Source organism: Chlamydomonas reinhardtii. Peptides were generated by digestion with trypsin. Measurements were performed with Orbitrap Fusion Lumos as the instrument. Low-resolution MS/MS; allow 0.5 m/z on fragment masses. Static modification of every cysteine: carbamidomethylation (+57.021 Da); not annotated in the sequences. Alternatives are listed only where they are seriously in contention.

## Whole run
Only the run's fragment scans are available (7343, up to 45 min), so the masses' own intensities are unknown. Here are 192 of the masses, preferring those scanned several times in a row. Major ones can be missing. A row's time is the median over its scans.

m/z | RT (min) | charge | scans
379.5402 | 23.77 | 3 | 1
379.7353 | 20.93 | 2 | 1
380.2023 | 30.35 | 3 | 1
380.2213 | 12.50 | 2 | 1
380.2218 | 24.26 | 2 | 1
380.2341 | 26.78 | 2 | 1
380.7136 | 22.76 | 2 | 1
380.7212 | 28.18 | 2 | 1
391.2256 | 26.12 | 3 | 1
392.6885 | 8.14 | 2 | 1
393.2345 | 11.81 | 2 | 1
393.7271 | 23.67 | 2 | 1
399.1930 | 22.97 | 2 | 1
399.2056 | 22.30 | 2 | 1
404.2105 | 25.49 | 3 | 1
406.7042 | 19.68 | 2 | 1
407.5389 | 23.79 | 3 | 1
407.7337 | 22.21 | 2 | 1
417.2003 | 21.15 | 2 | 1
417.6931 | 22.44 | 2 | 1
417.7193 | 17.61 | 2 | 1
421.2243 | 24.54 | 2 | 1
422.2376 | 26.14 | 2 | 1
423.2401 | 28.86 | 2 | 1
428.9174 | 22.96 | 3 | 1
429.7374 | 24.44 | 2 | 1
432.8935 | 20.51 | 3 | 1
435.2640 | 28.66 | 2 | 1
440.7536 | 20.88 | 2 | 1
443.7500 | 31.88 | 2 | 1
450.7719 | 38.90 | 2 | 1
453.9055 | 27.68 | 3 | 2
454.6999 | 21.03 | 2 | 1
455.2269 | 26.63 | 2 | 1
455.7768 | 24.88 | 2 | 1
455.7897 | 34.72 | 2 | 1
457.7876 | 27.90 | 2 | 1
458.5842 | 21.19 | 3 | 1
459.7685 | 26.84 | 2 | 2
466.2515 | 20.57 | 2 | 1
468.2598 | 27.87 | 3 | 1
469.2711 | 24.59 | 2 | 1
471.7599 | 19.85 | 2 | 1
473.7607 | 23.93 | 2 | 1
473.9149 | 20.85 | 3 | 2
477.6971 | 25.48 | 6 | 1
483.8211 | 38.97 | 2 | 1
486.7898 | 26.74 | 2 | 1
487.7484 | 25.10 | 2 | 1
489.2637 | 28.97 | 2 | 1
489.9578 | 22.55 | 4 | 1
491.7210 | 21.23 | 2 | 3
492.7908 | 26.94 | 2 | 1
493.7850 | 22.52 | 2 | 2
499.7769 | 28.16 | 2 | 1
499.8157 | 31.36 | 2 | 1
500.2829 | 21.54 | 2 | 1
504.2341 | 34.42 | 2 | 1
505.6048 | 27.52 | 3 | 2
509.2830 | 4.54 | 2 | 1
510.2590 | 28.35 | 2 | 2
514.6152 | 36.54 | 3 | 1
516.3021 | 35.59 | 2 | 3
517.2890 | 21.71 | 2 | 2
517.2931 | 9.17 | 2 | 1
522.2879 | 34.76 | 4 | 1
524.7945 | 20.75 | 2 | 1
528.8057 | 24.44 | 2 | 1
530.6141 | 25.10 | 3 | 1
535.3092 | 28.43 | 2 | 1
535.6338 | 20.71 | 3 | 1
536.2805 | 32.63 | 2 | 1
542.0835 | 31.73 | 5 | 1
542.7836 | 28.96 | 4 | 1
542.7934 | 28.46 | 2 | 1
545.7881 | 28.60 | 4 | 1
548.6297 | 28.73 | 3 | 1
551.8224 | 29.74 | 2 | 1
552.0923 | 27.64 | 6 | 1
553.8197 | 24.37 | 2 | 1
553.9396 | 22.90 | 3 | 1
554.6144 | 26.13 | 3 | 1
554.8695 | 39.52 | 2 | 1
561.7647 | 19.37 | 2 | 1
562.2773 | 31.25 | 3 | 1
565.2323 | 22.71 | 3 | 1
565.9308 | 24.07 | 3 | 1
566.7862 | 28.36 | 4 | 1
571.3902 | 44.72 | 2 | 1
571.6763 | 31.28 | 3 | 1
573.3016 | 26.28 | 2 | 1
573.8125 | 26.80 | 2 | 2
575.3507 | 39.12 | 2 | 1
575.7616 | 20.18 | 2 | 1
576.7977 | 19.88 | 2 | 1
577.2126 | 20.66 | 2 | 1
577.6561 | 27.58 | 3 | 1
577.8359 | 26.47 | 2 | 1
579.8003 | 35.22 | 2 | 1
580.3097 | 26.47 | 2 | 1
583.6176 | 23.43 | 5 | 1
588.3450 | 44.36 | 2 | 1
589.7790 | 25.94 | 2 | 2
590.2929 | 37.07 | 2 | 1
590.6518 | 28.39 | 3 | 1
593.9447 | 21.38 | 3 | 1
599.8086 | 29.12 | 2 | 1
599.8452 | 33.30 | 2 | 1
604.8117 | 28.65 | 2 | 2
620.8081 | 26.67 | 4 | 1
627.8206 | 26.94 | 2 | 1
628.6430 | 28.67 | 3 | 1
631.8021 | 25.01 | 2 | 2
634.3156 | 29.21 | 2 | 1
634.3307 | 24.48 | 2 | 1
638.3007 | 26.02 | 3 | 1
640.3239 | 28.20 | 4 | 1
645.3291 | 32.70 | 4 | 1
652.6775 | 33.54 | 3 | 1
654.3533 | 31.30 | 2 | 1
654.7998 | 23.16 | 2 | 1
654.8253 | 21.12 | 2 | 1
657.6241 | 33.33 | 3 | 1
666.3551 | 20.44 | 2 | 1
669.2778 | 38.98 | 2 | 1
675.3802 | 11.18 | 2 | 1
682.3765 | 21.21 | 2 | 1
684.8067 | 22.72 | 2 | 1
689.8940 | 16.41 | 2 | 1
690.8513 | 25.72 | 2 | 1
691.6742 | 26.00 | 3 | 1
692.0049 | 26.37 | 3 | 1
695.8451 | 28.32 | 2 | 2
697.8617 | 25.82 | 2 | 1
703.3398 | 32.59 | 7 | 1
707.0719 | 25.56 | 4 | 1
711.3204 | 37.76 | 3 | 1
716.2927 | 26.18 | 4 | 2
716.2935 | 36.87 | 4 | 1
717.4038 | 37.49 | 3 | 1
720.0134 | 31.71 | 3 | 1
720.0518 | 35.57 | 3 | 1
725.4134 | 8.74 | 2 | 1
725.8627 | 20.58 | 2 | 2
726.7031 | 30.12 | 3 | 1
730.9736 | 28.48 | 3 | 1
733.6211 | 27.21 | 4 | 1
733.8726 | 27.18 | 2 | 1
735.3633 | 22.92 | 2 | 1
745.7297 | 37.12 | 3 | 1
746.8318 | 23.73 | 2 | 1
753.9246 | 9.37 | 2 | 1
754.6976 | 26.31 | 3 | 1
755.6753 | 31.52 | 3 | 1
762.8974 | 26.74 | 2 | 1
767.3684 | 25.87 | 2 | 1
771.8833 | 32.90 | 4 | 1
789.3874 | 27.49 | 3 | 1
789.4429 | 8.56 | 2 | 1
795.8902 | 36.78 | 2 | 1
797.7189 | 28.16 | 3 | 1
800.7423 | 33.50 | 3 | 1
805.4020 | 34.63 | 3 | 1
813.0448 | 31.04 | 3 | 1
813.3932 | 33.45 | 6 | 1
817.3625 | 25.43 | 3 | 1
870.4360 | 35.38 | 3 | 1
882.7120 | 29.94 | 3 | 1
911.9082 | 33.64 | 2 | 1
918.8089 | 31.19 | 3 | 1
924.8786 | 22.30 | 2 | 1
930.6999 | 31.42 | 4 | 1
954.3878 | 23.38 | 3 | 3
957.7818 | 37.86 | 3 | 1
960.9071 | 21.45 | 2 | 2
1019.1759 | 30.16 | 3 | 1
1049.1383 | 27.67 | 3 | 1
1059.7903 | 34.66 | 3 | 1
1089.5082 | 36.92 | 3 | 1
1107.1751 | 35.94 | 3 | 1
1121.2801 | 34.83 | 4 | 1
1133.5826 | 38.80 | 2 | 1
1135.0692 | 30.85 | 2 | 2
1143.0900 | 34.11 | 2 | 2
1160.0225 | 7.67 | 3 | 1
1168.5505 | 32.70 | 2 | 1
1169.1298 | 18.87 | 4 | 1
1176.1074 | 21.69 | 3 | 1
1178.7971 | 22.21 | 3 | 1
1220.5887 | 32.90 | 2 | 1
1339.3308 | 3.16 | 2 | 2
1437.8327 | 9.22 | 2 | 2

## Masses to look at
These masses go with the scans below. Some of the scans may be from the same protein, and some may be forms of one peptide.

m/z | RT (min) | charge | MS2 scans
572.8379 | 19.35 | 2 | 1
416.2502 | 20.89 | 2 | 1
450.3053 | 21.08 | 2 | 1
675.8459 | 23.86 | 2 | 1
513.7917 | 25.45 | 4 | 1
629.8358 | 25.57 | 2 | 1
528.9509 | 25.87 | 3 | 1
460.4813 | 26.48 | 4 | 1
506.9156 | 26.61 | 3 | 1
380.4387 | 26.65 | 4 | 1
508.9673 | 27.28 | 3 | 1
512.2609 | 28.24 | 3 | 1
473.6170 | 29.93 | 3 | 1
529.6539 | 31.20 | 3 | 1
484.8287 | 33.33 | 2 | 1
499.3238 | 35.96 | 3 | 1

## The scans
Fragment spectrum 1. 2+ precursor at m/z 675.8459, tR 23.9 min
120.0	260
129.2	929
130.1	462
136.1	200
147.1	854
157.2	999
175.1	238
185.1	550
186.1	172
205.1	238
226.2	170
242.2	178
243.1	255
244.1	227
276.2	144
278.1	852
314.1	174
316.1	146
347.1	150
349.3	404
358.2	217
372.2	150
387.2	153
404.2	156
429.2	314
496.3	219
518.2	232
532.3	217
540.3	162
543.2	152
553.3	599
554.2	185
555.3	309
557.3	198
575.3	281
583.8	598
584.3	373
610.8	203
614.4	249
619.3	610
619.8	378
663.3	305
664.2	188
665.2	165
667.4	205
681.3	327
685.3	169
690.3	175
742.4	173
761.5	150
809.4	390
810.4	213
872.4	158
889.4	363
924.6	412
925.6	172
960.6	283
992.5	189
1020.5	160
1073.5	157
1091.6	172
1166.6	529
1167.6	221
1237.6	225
Annotated peaks: y1 at 147.1; y2 at 278.1; y3 at 349.3; y4 at 496.3; y5 at 553.3; y6 at 681.3; y7 at 809.4; y8 at 924.6; y10^2+ at 555.3; y11 at 1166.6; y11^2+ at 583.8; y12 at 1237.6; y12^2+ at 619.3; b2 at 185.1; b3 at 242.2; b11 at 1073.5; y1-H2O at 129.2; a2 at 157.2; imm(F) at 120.0; y5 13C at 554.2; y7 13C at 810.4; y8 13C at 925.6; y11 13C at 1167.6
Possible peptides:
  IAGGQDKQGFAMK	almost certain, 99%
From: 40S ribosomal protein S6 (CHLRE_09g400650v5, A8J1G8)

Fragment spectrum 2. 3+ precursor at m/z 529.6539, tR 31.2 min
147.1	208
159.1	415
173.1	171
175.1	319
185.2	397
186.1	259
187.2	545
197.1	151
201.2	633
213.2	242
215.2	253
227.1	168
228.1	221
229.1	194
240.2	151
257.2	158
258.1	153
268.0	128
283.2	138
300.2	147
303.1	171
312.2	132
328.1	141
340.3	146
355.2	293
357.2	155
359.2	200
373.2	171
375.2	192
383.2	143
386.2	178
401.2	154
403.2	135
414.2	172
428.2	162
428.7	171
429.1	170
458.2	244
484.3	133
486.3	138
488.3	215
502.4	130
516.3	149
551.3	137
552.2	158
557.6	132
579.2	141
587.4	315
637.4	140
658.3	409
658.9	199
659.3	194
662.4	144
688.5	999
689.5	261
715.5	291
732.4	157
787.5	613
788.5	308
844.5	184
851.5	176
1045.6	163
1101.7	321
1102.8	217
Annotated peaks: y1 at 175.1; y3 at 375.2; y4 at 488.3; y5 at 587.4; y6 at 688.5; y7 at 787.5; y10 at 1101.7; y10^2+ at 551.3; y12^2+ at 658.3; b2 at 159.1; b4 at 373.2; b4^2+ at 187.2; b5 at 486.3; b8^2+ at 401.2; b4-H2O at 355.2; y8^2+ or a5 at 458.2; y6 13C at 689.5; y7 13C at 788.5; y10 13C at 1102.8
Possible peptides:
  SAITIGEKVTVLVTR	almost certain, 99%
From: Small ribosomal subunit protein uS2c (rps2, A0A218N8X3)

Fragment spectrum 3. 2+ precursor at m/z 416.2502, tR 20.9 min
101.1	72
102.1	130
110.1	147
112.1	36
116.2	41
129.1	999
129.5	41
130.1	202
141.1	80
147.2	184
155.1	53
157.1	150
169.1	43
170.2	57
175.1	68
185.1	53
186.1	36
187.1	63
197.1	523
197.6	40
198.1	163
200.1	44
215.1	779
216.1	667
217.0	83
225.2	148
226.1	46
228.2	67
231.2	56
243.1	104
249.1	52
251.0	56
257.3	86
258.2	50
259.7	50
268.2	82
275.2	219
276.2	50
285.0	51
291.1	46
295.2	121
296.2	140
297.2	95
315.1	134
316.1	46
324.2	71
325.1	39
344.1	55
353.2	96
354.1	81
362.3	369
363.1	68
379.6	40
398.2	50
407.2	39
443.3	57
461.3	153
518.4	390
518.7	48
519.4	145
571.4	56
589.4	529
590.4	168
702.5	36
Annotated peaks: y1 at 147.2; y2 at 275.2; y3 at 362.3; y4 at 461.3; y4^2+ at 231.2; y5 at 518.4; y5^2+ at 259.7; y6 at 589.4; y6^2+ at 295.2; y7 at 702.5; b2 at 243.1; y1-H2O at 129.1; y2-H2O at 257.3; y4-H2O at 443.3; y6-H2O at 571.4; b2-H2O at 225.2; b3-H2O at 296.2; b4-H2O at 353.2; a1 at 102.1; a2 at 215.1; y3 13C at 363.1; y6 13C at 590.4
Possible peptides:
  ELAGVSKK	almost certain, 99%
From: Uncharacterized protein (CHLRE_08g358548v5, A0A2K3DG75)

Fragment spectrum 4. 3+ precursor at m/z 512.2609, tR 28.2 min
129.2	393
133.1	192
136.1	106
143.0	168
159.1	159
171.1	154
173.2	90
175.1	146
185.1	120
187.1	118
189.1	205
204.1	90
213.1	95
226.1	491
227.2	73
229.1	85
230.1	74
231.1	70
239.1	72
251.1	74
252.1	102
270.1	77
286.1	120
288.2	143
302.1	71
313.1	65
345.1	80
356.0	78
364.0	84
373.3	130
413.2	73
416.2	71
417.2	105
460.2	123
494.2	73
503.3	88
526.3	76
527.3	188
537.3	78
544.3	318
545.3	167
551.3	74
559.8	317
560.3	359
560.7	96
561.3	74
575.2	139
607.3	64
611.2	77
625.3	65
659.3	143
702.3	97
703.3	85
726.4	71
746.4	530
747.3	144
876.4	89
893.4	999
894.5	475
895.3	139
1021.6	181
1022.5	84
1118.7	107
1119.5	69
Annotated peaks: y1 at 175.1; y2 at 288.2; y3 at 416.2; y4 at 544.3; y5 at 659.3; y6 at 746.4; y7 at 893.4; y8 at 1021.6; y9 at 1118.7; y9^2+ at 559.8; y12^2+ at 702.3; b2 at 189.1; b3 at 302.1; b4 at 417.2; b8 at 876.4; b10 at 1119.5; y4-H2O at 526.3; y4-NH3 at 527.3; b2-H2O at 171.1; b6-NH3 at 625.3; y6 13C at 747.3; y7 13C at 894.5; y8 13C at 1022.5
Possible peptides:
  MGLDPKFSDQQLR	almost certain, 99%
From: Ribosomal protein (CHLRE_02g088900v5, A8I8Z4)

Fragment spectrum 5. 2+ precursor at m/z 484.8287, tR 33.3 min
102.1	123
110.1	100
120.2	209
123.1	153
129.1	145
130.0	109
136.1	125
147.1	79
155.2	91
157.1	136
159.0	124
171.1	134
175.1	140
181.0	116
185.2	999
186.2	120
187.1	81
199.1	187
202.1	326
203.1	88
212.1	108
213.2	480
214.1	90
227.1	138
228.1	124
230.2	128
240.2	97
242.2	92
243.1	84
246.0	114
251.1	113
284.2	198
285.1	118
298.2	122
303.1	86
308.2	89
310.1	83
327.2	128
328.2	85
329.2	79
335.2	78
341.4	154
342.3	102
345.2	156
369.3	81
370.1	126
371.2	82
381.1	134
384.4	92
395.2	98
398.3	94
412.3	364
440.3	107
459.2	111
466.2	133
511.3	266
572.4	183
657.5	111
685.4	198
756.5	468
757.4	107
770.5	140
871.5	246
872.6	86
Annotated peaks: y1 at 147.1; y2 at 246.0; y3 at 345.2; y4 at 459.2; y4^2+ at 230.2; y5 at 572.4; y6 at 685.4; y7 at 756.5; b2 at 213.2; b3 at 284.2; y1-H2O at 129.1; a2 at 185.2; y7 13C at 757.4
Possible peptides:
  VLALLNVVK	almost certain, 99%
From: Small ribosomal subunit protein uS2c (rps2, A0A218N8X3)

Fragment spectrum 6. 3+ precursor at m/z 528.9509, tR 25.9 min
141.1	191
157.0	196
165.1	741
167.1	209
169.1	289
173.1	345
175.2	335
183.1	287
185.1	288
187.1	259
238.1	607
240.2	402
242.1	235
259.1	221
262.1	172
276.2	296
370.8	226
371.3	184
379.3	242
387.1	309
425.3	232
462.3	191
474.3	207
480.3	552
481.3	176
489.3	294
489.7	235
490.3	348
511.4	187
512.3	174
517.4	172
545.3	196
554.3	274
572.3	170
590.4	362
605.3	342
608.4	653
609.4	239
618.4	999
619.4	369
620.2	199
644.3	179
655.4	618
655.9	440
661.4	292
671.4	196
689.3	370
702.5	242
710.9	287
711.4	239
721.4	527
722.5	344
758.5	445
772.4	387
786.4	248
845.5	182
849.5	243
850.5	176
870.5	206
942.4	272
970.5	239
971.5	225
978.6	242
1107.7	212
Annotated peaks: y1 at 175.2; y3 at 379.3; y4 at 480.3; y5 at 608.4; y6 at 721.4; y7 at 849.5; y7^2+ at 425.3; y8 at 978.6; y8^2+ at 490.3; y9 at 1107.7; y9^2+ at 554.3; y10^2+ at 605.3; y11^2+ at 655.4; b2 at 276.2; b8^2+ at 489.3; y4-H2O at 462.3; b2-NH3 at 259.1; y4 13C at 481.3; y5 13C at 609.4
Possible peptides:
  FQTTEEKLKTFGR	almost certain, 99%
From: Uncharacterized protein (CHLRE_10g417700v5, A8ID84)

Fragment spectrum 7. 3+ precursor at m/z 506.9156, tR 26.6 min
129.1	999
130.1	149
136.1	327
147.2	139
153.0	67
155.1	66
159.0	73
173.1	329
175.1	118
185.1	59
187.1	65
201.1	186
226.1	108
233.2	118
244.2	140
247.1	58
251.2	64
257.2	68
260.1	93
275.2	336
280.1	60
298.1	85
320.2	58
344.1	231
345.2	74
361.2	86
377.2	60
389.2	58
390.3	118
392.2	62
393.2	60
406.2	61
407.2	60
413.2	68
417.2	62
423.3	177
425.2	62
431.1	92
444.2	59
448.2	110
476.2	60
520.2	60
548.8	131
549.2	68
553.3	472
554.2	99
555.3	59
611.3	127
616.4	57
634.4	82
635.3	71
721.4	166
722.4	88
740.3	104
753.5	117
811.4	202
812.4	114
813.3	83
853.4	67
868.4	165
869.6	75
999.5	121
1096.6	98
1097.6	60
Annotated peaks: y1 at 147.2; y2 at 275.2; y3 at 390.3; y4 at 553.3; y6 at 753.5; y6^2+ at 377.2; y7 at 868.4; y8 at 999.5; y9 at 1096.6; y9^2+ at 548.8; b2 at 260.1; b3 at 423.3; b4 at 520.2; b7 at 853.4; y1-H2O at 129.1; y2-H2O at 257.2; b3-NH3 at 406.2; b5-NH3 at 634.4; imm(Y) at 136.1; y4 13C at 554.2; y7 13C at 869.6; y9 13C at 1097.6
Possible peptides:
  MKYPMDSIYDKK	almost certain, 99%
From: Small ribosomal subunit protein uS2c (rps2, A0A218N8X3)

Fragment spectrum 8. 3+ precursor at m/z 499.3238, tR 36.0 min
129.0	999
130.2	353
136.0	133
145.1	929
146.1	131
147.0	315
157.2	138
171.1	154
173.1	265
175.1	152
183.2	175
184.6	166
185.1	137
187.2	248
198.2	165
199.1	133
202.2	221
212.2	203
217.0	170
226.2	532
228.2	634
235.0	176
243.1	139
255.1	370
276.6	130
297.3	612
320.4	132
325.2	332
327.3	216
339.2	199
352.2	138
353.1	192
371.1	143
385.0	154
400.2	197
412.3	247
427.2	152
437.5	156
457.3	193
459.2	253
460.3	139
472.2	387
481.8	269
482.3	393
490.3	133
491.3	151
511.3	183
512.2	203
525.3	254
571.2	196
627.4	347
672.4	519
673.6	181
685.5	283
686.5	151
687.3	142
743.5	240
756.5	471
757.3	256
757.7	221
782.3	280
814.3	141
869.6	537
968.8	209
Relative to scan 5, this peptide measures about 527.31 Da heavier. Shared peaks include that scan's y1, y4, y6 and y7.
Annotated peaks: y1 at 147.0; y4 at 459.2; y6 at 685.5; y7 at 756.5; y8 at 869.6; y9 at 968.8; b2 at 173.1; b4 at 400.2; b6 at 627.4; b7^2+ at 371.1; y1-H2O at 129.0; y2-H2O at 228.2; y3-H2O at 327.3; b5-NH3 at 511.3; a2 at 145.1; y6 13C at 686.5
Possible peptides:
  TALNKVLALLNVVK	almost certain, 99%
From: Small ribosomal subunit protein uS2c (rps2, A0A218N8X3)

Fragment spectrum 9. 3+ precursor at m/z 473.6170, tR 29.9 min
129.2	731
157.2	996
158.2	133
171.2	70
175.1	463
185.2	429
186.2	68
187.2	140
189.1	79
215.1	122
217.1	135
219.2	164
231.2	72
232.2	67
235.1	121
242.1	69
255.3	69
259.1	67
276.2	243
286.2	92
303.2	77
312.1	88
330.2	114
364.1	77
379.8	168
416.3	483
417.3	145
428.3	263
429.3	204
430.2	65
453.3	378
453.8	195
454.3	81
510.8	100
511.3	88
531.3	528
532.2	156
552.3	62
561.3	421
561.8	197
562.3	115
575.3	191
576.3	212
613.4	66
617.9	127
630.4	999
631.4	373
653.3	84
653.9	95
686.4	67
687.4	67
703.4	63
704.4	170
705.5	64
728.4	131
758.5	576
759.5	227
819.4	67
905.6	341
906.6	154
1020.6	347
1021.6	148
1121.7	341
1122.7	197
Annotated peaks: y1 at 175.1; y2 at 303.2; y3 at 416.3; y4 at 531.3; y5 at 630.4; y6 at 758.5; y6^2+ at 379.8; y7 at 905.6; y7^2+ at 453.3; y8 at 1020.6; y8^2+ at 510.8; y9 at 1121.7; y9^2+ at 561.3; y10^2+ at 617.9; y11^2+ at 653.3; b2 at 185.2; y2-NH3 at 286.2; y5-NH3 at 613.4; y9-H2O^2+ at 552.3; a2 or y1-H2O at 157.2; y3 13C at 417.3; y4 13C at 532.2; y5 13C at 631.4; y6 13C at 759.5; y7 13C at 906.6; y8 13C at 1021.6; y9 13C at 1122.7
Possible peptides:
  LAITDFKVDIKR	almost certain, 99%
From: Large ribosomal subunit protein eL14 domain-containing protein (CHLRE_17g701200v5, A8IQE3)

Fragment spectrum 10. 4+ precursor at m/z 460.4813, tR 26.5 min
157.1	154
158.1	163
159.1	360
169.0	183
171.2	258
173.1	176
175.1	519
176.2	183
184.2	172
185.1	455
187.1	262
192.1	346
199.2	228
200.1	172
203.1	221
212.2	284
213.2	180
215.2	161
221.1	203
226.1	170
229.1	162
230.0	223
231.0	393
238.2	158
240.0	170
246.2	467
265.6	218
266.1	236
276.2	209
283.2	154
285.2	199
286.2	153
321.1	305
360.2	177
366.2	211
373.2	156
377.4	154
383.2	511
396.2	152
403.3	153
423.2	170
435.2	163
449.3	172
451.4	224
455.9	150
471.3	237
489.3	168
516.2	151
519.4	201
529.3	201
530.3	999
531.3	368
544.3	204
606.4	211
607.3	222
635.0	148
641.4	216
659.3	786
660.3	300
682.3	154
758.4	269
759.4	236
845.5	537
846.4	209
Annotated peaks: y1 at 175.1; y2 at 246.2; y3 at 383.2; y3^2+ at 192.1; y4 at 530.3; y5 at 659.3; y6 at 758.4; y7 at 845.5; b2 at 230.0; b5 at 489.3; y1-H2O at 157.1; y1-NH3 at 158.1; y2-NH3 at 229.1; y3-NH3 at 366.2; b2-H2O at 212.2; b3-H2O at 283.2; b5-H2O at 471.3; a4 at 360.2; y4 13C at 531.3; y5 13C at 660.3; y7 13C at 846.4
Possible peptides:
  QTASTKFTESVEFHAR	almost certain, 99%
From: Ribosomal protein (CHLRE_02g088900v5, A8I8Z4)

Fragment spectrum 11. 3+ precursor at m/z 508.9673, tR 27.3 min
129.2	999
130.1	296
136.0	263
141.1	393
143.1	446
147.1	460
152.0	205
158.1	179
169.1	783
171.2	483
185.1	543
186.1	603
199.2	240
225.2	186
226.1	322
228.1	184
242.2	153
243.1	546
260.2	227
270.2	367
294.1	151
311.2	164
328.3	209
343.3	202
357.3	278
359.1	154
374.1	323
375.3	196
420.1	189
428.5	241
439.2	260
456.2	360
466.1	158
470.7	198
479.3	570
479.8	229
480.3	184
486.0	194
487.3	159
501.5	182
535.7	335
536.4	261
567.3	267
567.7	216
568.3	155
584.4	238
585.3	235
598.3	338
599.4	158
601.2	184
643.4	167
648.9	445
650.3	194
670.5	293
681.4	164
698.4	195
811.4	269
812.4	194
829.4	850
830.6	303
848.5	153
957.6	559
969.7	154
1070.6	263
Annotated peaks: y1 at 147.1; y2 at 260.2; y3 at 374.1; y4 at 487.3; y5 at 601.2; y7 at 829.4; y8 at 957.6; y8^2+ at 479.3; y9 at 1070.6; y9^2+ at 535.7; y11^3+ at 428.5; y12^2+ at 670.5; b2 at 186.1; b3 at 243.1; y2-H2O at 242.2; y5-NH3 at 584.4; b3-NH3 at 226.1; b11-H2O^2+ at 567.3; a2 at 158.1; y7 13C at 830.6
Possible peptides:
  GQGLVIKNNNLNLK	almost certain, 99%
From: Small ribosomal subunit protein uS2c (rps2, A0A218N8X3)

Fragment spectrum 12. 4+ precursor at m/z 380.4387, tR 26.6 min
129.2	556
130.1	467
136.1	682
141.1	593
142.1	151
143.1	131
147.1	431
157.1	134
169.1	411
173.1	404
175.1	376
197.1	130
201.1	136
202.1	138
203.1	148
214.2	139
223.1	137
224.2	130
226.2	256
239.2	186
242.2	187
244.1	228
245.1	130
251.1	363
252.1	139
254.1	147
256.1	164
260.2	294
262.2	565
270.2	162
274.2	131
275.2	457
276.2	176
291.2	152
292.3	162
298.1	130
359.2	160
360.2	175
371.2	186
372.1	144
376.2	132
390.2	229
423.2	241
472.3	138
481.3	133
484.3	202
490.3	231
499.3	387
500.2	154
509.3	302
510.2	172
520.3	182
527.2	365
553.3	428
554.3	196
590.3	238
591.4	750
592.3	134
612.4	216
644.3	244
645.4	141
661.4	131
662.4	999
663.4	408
The same neutral mass as scan 7, in a different charge state and at about the same time. Recurring here: that scan's b2, b3, b4, y1, y2, y3 and y4.
Annotated peaks: y1 at 147.1; y2 at 275.2; y3 at 390.2; y4 at 553.3; b2 at 260.2; b3 at 423.2; b4 at 520.3; imm(Y) at 136.1; y4 13C at 554.3
Possible peptides:
  MKYPMDSIYDKK	almost certain, 99%
From: Small ribosomal subunit protein uS2c (rps2, A0A218N8X3)

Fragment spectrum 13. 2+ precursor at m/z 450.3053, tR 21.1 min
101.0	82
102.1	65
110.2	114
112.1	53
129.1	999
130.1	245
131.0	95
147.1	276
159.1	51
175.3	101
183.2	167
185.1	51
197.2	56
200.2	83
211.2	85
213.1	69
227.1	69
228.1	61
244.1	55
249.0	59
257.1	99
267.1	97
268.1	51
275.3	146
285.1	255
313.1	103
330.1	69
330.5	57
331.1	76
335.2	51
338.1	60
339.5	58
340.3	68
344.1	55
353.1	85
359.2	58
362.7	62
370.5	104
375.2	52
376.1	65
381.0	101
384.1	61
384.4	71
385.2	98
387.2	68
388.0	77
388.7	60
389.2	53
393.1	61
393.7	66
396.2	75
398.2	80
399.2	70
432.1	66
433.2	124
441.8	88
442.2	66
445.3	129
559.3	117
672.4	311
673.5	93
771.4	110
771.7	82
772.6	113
Annotated peaks: y1 at 147.1; y2 at 275.3; y4 at 445.3; y5 at 559.3; y6 at 672.4; y7 at 771.4; y1-H2O at 129.1; b2-NH3 at 211.2; a1 at 101.0; a2 at 200.2; y2-H2O or b5^2+ at 257.1; y6 13C at 673.5
Possible peptides:
  KVLNGLKK	almost certain, 99%
From: Large ribosomal subunit protein eL14 domain-containing protein (CHLRE_17g701200v5, A8IQE3)

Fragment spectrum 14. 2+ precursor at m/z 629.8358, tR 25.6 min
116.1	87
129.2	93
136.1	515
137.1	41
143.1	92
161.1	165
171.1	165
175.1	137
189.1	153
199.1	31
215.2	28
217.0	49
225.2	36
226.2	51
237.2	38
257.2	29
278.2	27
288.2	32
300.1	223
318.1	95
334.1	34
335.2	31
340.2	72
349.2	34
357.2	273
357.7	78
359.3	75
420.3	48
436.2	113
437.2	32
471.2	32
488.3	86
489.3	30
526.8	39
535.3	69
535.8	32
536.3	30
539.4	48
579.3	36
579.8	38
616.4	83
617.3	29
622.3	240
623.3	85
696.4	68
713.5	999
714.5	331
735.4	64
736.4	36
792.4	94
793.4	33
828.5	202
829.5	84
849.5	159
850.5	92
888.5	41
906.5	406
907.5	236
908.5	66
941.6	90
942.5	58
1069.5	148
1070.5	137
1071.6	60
Annotated peaks: y1 at 175.1; y2 at 288.2; y3 at 359.3; y4 at 488.3; y5 at 616.4; y6 at 713.5; y6^2+ at 357.2; y7 at 828.5; y8 at 941.6; y10^2+ at 579.3; b2 at 189.1; b3 at 318.1; y6-NH3 at 696.4; b2-H2O at 171.1; b3-H2O at 300.1; a2 at 161.1; y4 13C at 489.3; y5 13C at 617.3; y6 13C at 714.5; y7 13C at 829.5; y8 13C at 942.5
Possible peptides:
  TSELDPKEAIR	almost certain, 99%
From: Ribosomal protein (CHLRE_02g088900v5, A8I8Z4)

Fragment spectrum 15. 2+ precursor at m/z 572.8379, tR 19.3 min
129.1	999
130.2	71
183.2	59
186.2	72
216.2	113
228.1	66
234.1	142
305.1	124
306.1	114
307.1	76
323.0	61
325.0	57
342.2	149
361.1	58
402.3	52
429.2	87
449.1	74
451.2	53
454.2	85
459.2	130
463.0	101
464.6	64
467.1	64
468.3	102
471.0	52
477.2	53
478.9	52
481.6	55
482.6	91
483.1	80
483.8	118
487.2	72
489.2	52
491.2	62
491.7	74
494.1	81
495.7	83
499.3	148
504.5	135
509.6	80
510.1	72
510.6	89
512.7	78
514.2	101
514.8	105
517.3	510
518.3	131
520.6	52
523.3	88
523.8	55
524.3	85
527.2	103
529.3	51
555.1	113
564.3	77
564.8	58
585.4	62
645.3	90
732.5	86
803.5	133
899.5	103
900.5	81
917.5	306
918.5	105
Annotated peaks: y2 at 234.1; y5 at 517.3; y6 at 645.3; y7 at 732.5; y8 at 803.5; y9 at 917.5; y9^2+ at 459.2; y10^2+ at 523.3; b2 at 228.1; b3 at 342.2; y1-H2O at 129.1; y2-H2O at 216.2; y5-H2O at 499.3; y9-H2O at 899.5; y5 13C at 518.3; y9 13C at 918.5
Possible peptides:
  VKNASKPSVSK	almost certain, 99%
From: Ribosomal eL28/Mak16 domain-containing protein (CHLRE_11g467578v5, A0A2K3D7C4)

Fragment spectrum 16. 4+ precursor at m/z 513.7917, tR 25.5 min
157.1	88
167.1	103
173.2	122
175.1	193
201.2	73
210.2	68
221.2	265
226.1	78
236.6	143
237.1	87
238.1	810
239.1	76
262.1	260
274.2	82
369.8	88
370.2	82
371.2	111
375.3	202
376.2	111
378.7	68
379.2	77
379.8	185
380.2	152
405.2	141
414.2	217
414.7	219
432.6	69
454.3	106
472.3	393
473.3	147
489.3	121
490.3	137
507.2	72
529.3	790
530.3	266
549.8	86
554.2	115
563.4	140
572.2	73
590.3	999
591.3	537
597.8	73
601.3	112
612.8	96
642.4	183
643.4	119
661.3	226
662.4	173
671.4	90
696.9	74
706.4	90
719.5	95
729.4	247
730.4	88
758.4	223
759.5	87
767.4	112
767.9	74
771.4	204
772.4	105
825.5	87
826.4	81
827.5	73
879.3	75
Annotated peaks: y1 at 175.1; y2 at 274.2; y3 at 375.3; y4 at 472.3; y4^2+ at 236.6; y5 at 529.3; y6 at 642.4; y7 at 729.4; y8^2+ at 414.7; b8 at 771.4; b11^2+ at 563.4; b12^2+ at 612.8; b14^2+ at 706.4; y1-H2O at 157.1; y4-H2O at 454.3; b14-H2O^2+ at 696.9; y4 13C at 473.3; y5 13C at 530.3; y7 13C at 730.4; b8 13C at 772.4
Possible peptides:
  KAAKGDEAPKEVVSLGPTVR	almost certain, 99%
From: Small ribosomal subunit protein uS11 (RPS14, P46295)

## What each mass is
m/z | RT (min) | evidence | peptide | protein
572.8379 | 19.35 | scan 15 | VKNASKPSVSK | Ribosomal eL28/Mak16 domain-containing protein (A0A2K3D7C4)
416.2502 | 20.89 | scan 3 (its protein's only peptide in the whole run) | ELAGVSKK | Uncharacterized protein (A0A2K3DG75) (rests on one peptide)
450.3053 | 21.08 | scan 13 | KVLNGLKK | Large ribosomal subunit protein eL14 domain-containing protein (A8IQE3)
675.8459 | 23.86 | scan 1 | IAGGQDKQGFAMK | 40S ribosomal protein S6 (A8J1G8)
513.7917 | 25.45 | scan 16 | KAAKGDEAPKEVVSLGPTVR | RPS14
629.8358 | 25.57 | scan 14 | TSELDPKEAIR | Ribosomal protein (A8I8Z4)
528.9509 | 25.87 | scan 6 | FQTTEEKLKTFGR | Uncharacterized protein (A8ID84)
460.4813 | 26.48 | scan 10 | QTASTKFTESVEFHAR | Ribosomal protein (A8I8Z4)
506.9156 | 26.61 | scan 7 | MKYPMDSIYDKK | rps2
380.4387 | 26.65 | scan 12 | MKYPMDSIYDKK | rps2
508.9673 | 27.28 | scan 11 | GQGLVIKNNNLNLK | rps2
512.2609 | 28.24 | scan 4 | MGLDPKFSDQQLR | Ribosomal protein (A8I8Z4)
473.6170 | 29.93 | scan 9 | LAITDFKVDIKR | Large ribosomal subunit protein eL14 domain-containing protein (A8IQE3)
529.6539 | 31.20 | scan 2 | SAITIGEKVTVLVTR | rps2
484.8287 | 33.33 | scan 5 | VLALLNVVK | rps2
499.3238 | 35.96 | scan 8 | TALNKVLALLNVVK | rps2

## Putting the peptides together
- Scans 2, 5, 7, 8, 11 and 12: 5 peptides of Small ribosomal subunit protein uS2c (rps2, A0A218N8X3). These scans cover residues 143-157, 634-647, 687-700 and 780-791 of its 910 residues.
- Scans 4, 10 and 14: 3 peptides of Ribosomal protein (CHLRE_02g088900v5, A8I8Z4). These scans cover residues 78-88 and 92-120 of its 297 residues.
- Scans 9 and 13: 2 peptides of Large ribosomal subunit protein eL14 domain-containing protein (CHLRE_17g701200v5, A8IQE3). These scans cover residues 53-64 and 123-130 of its 137 residues.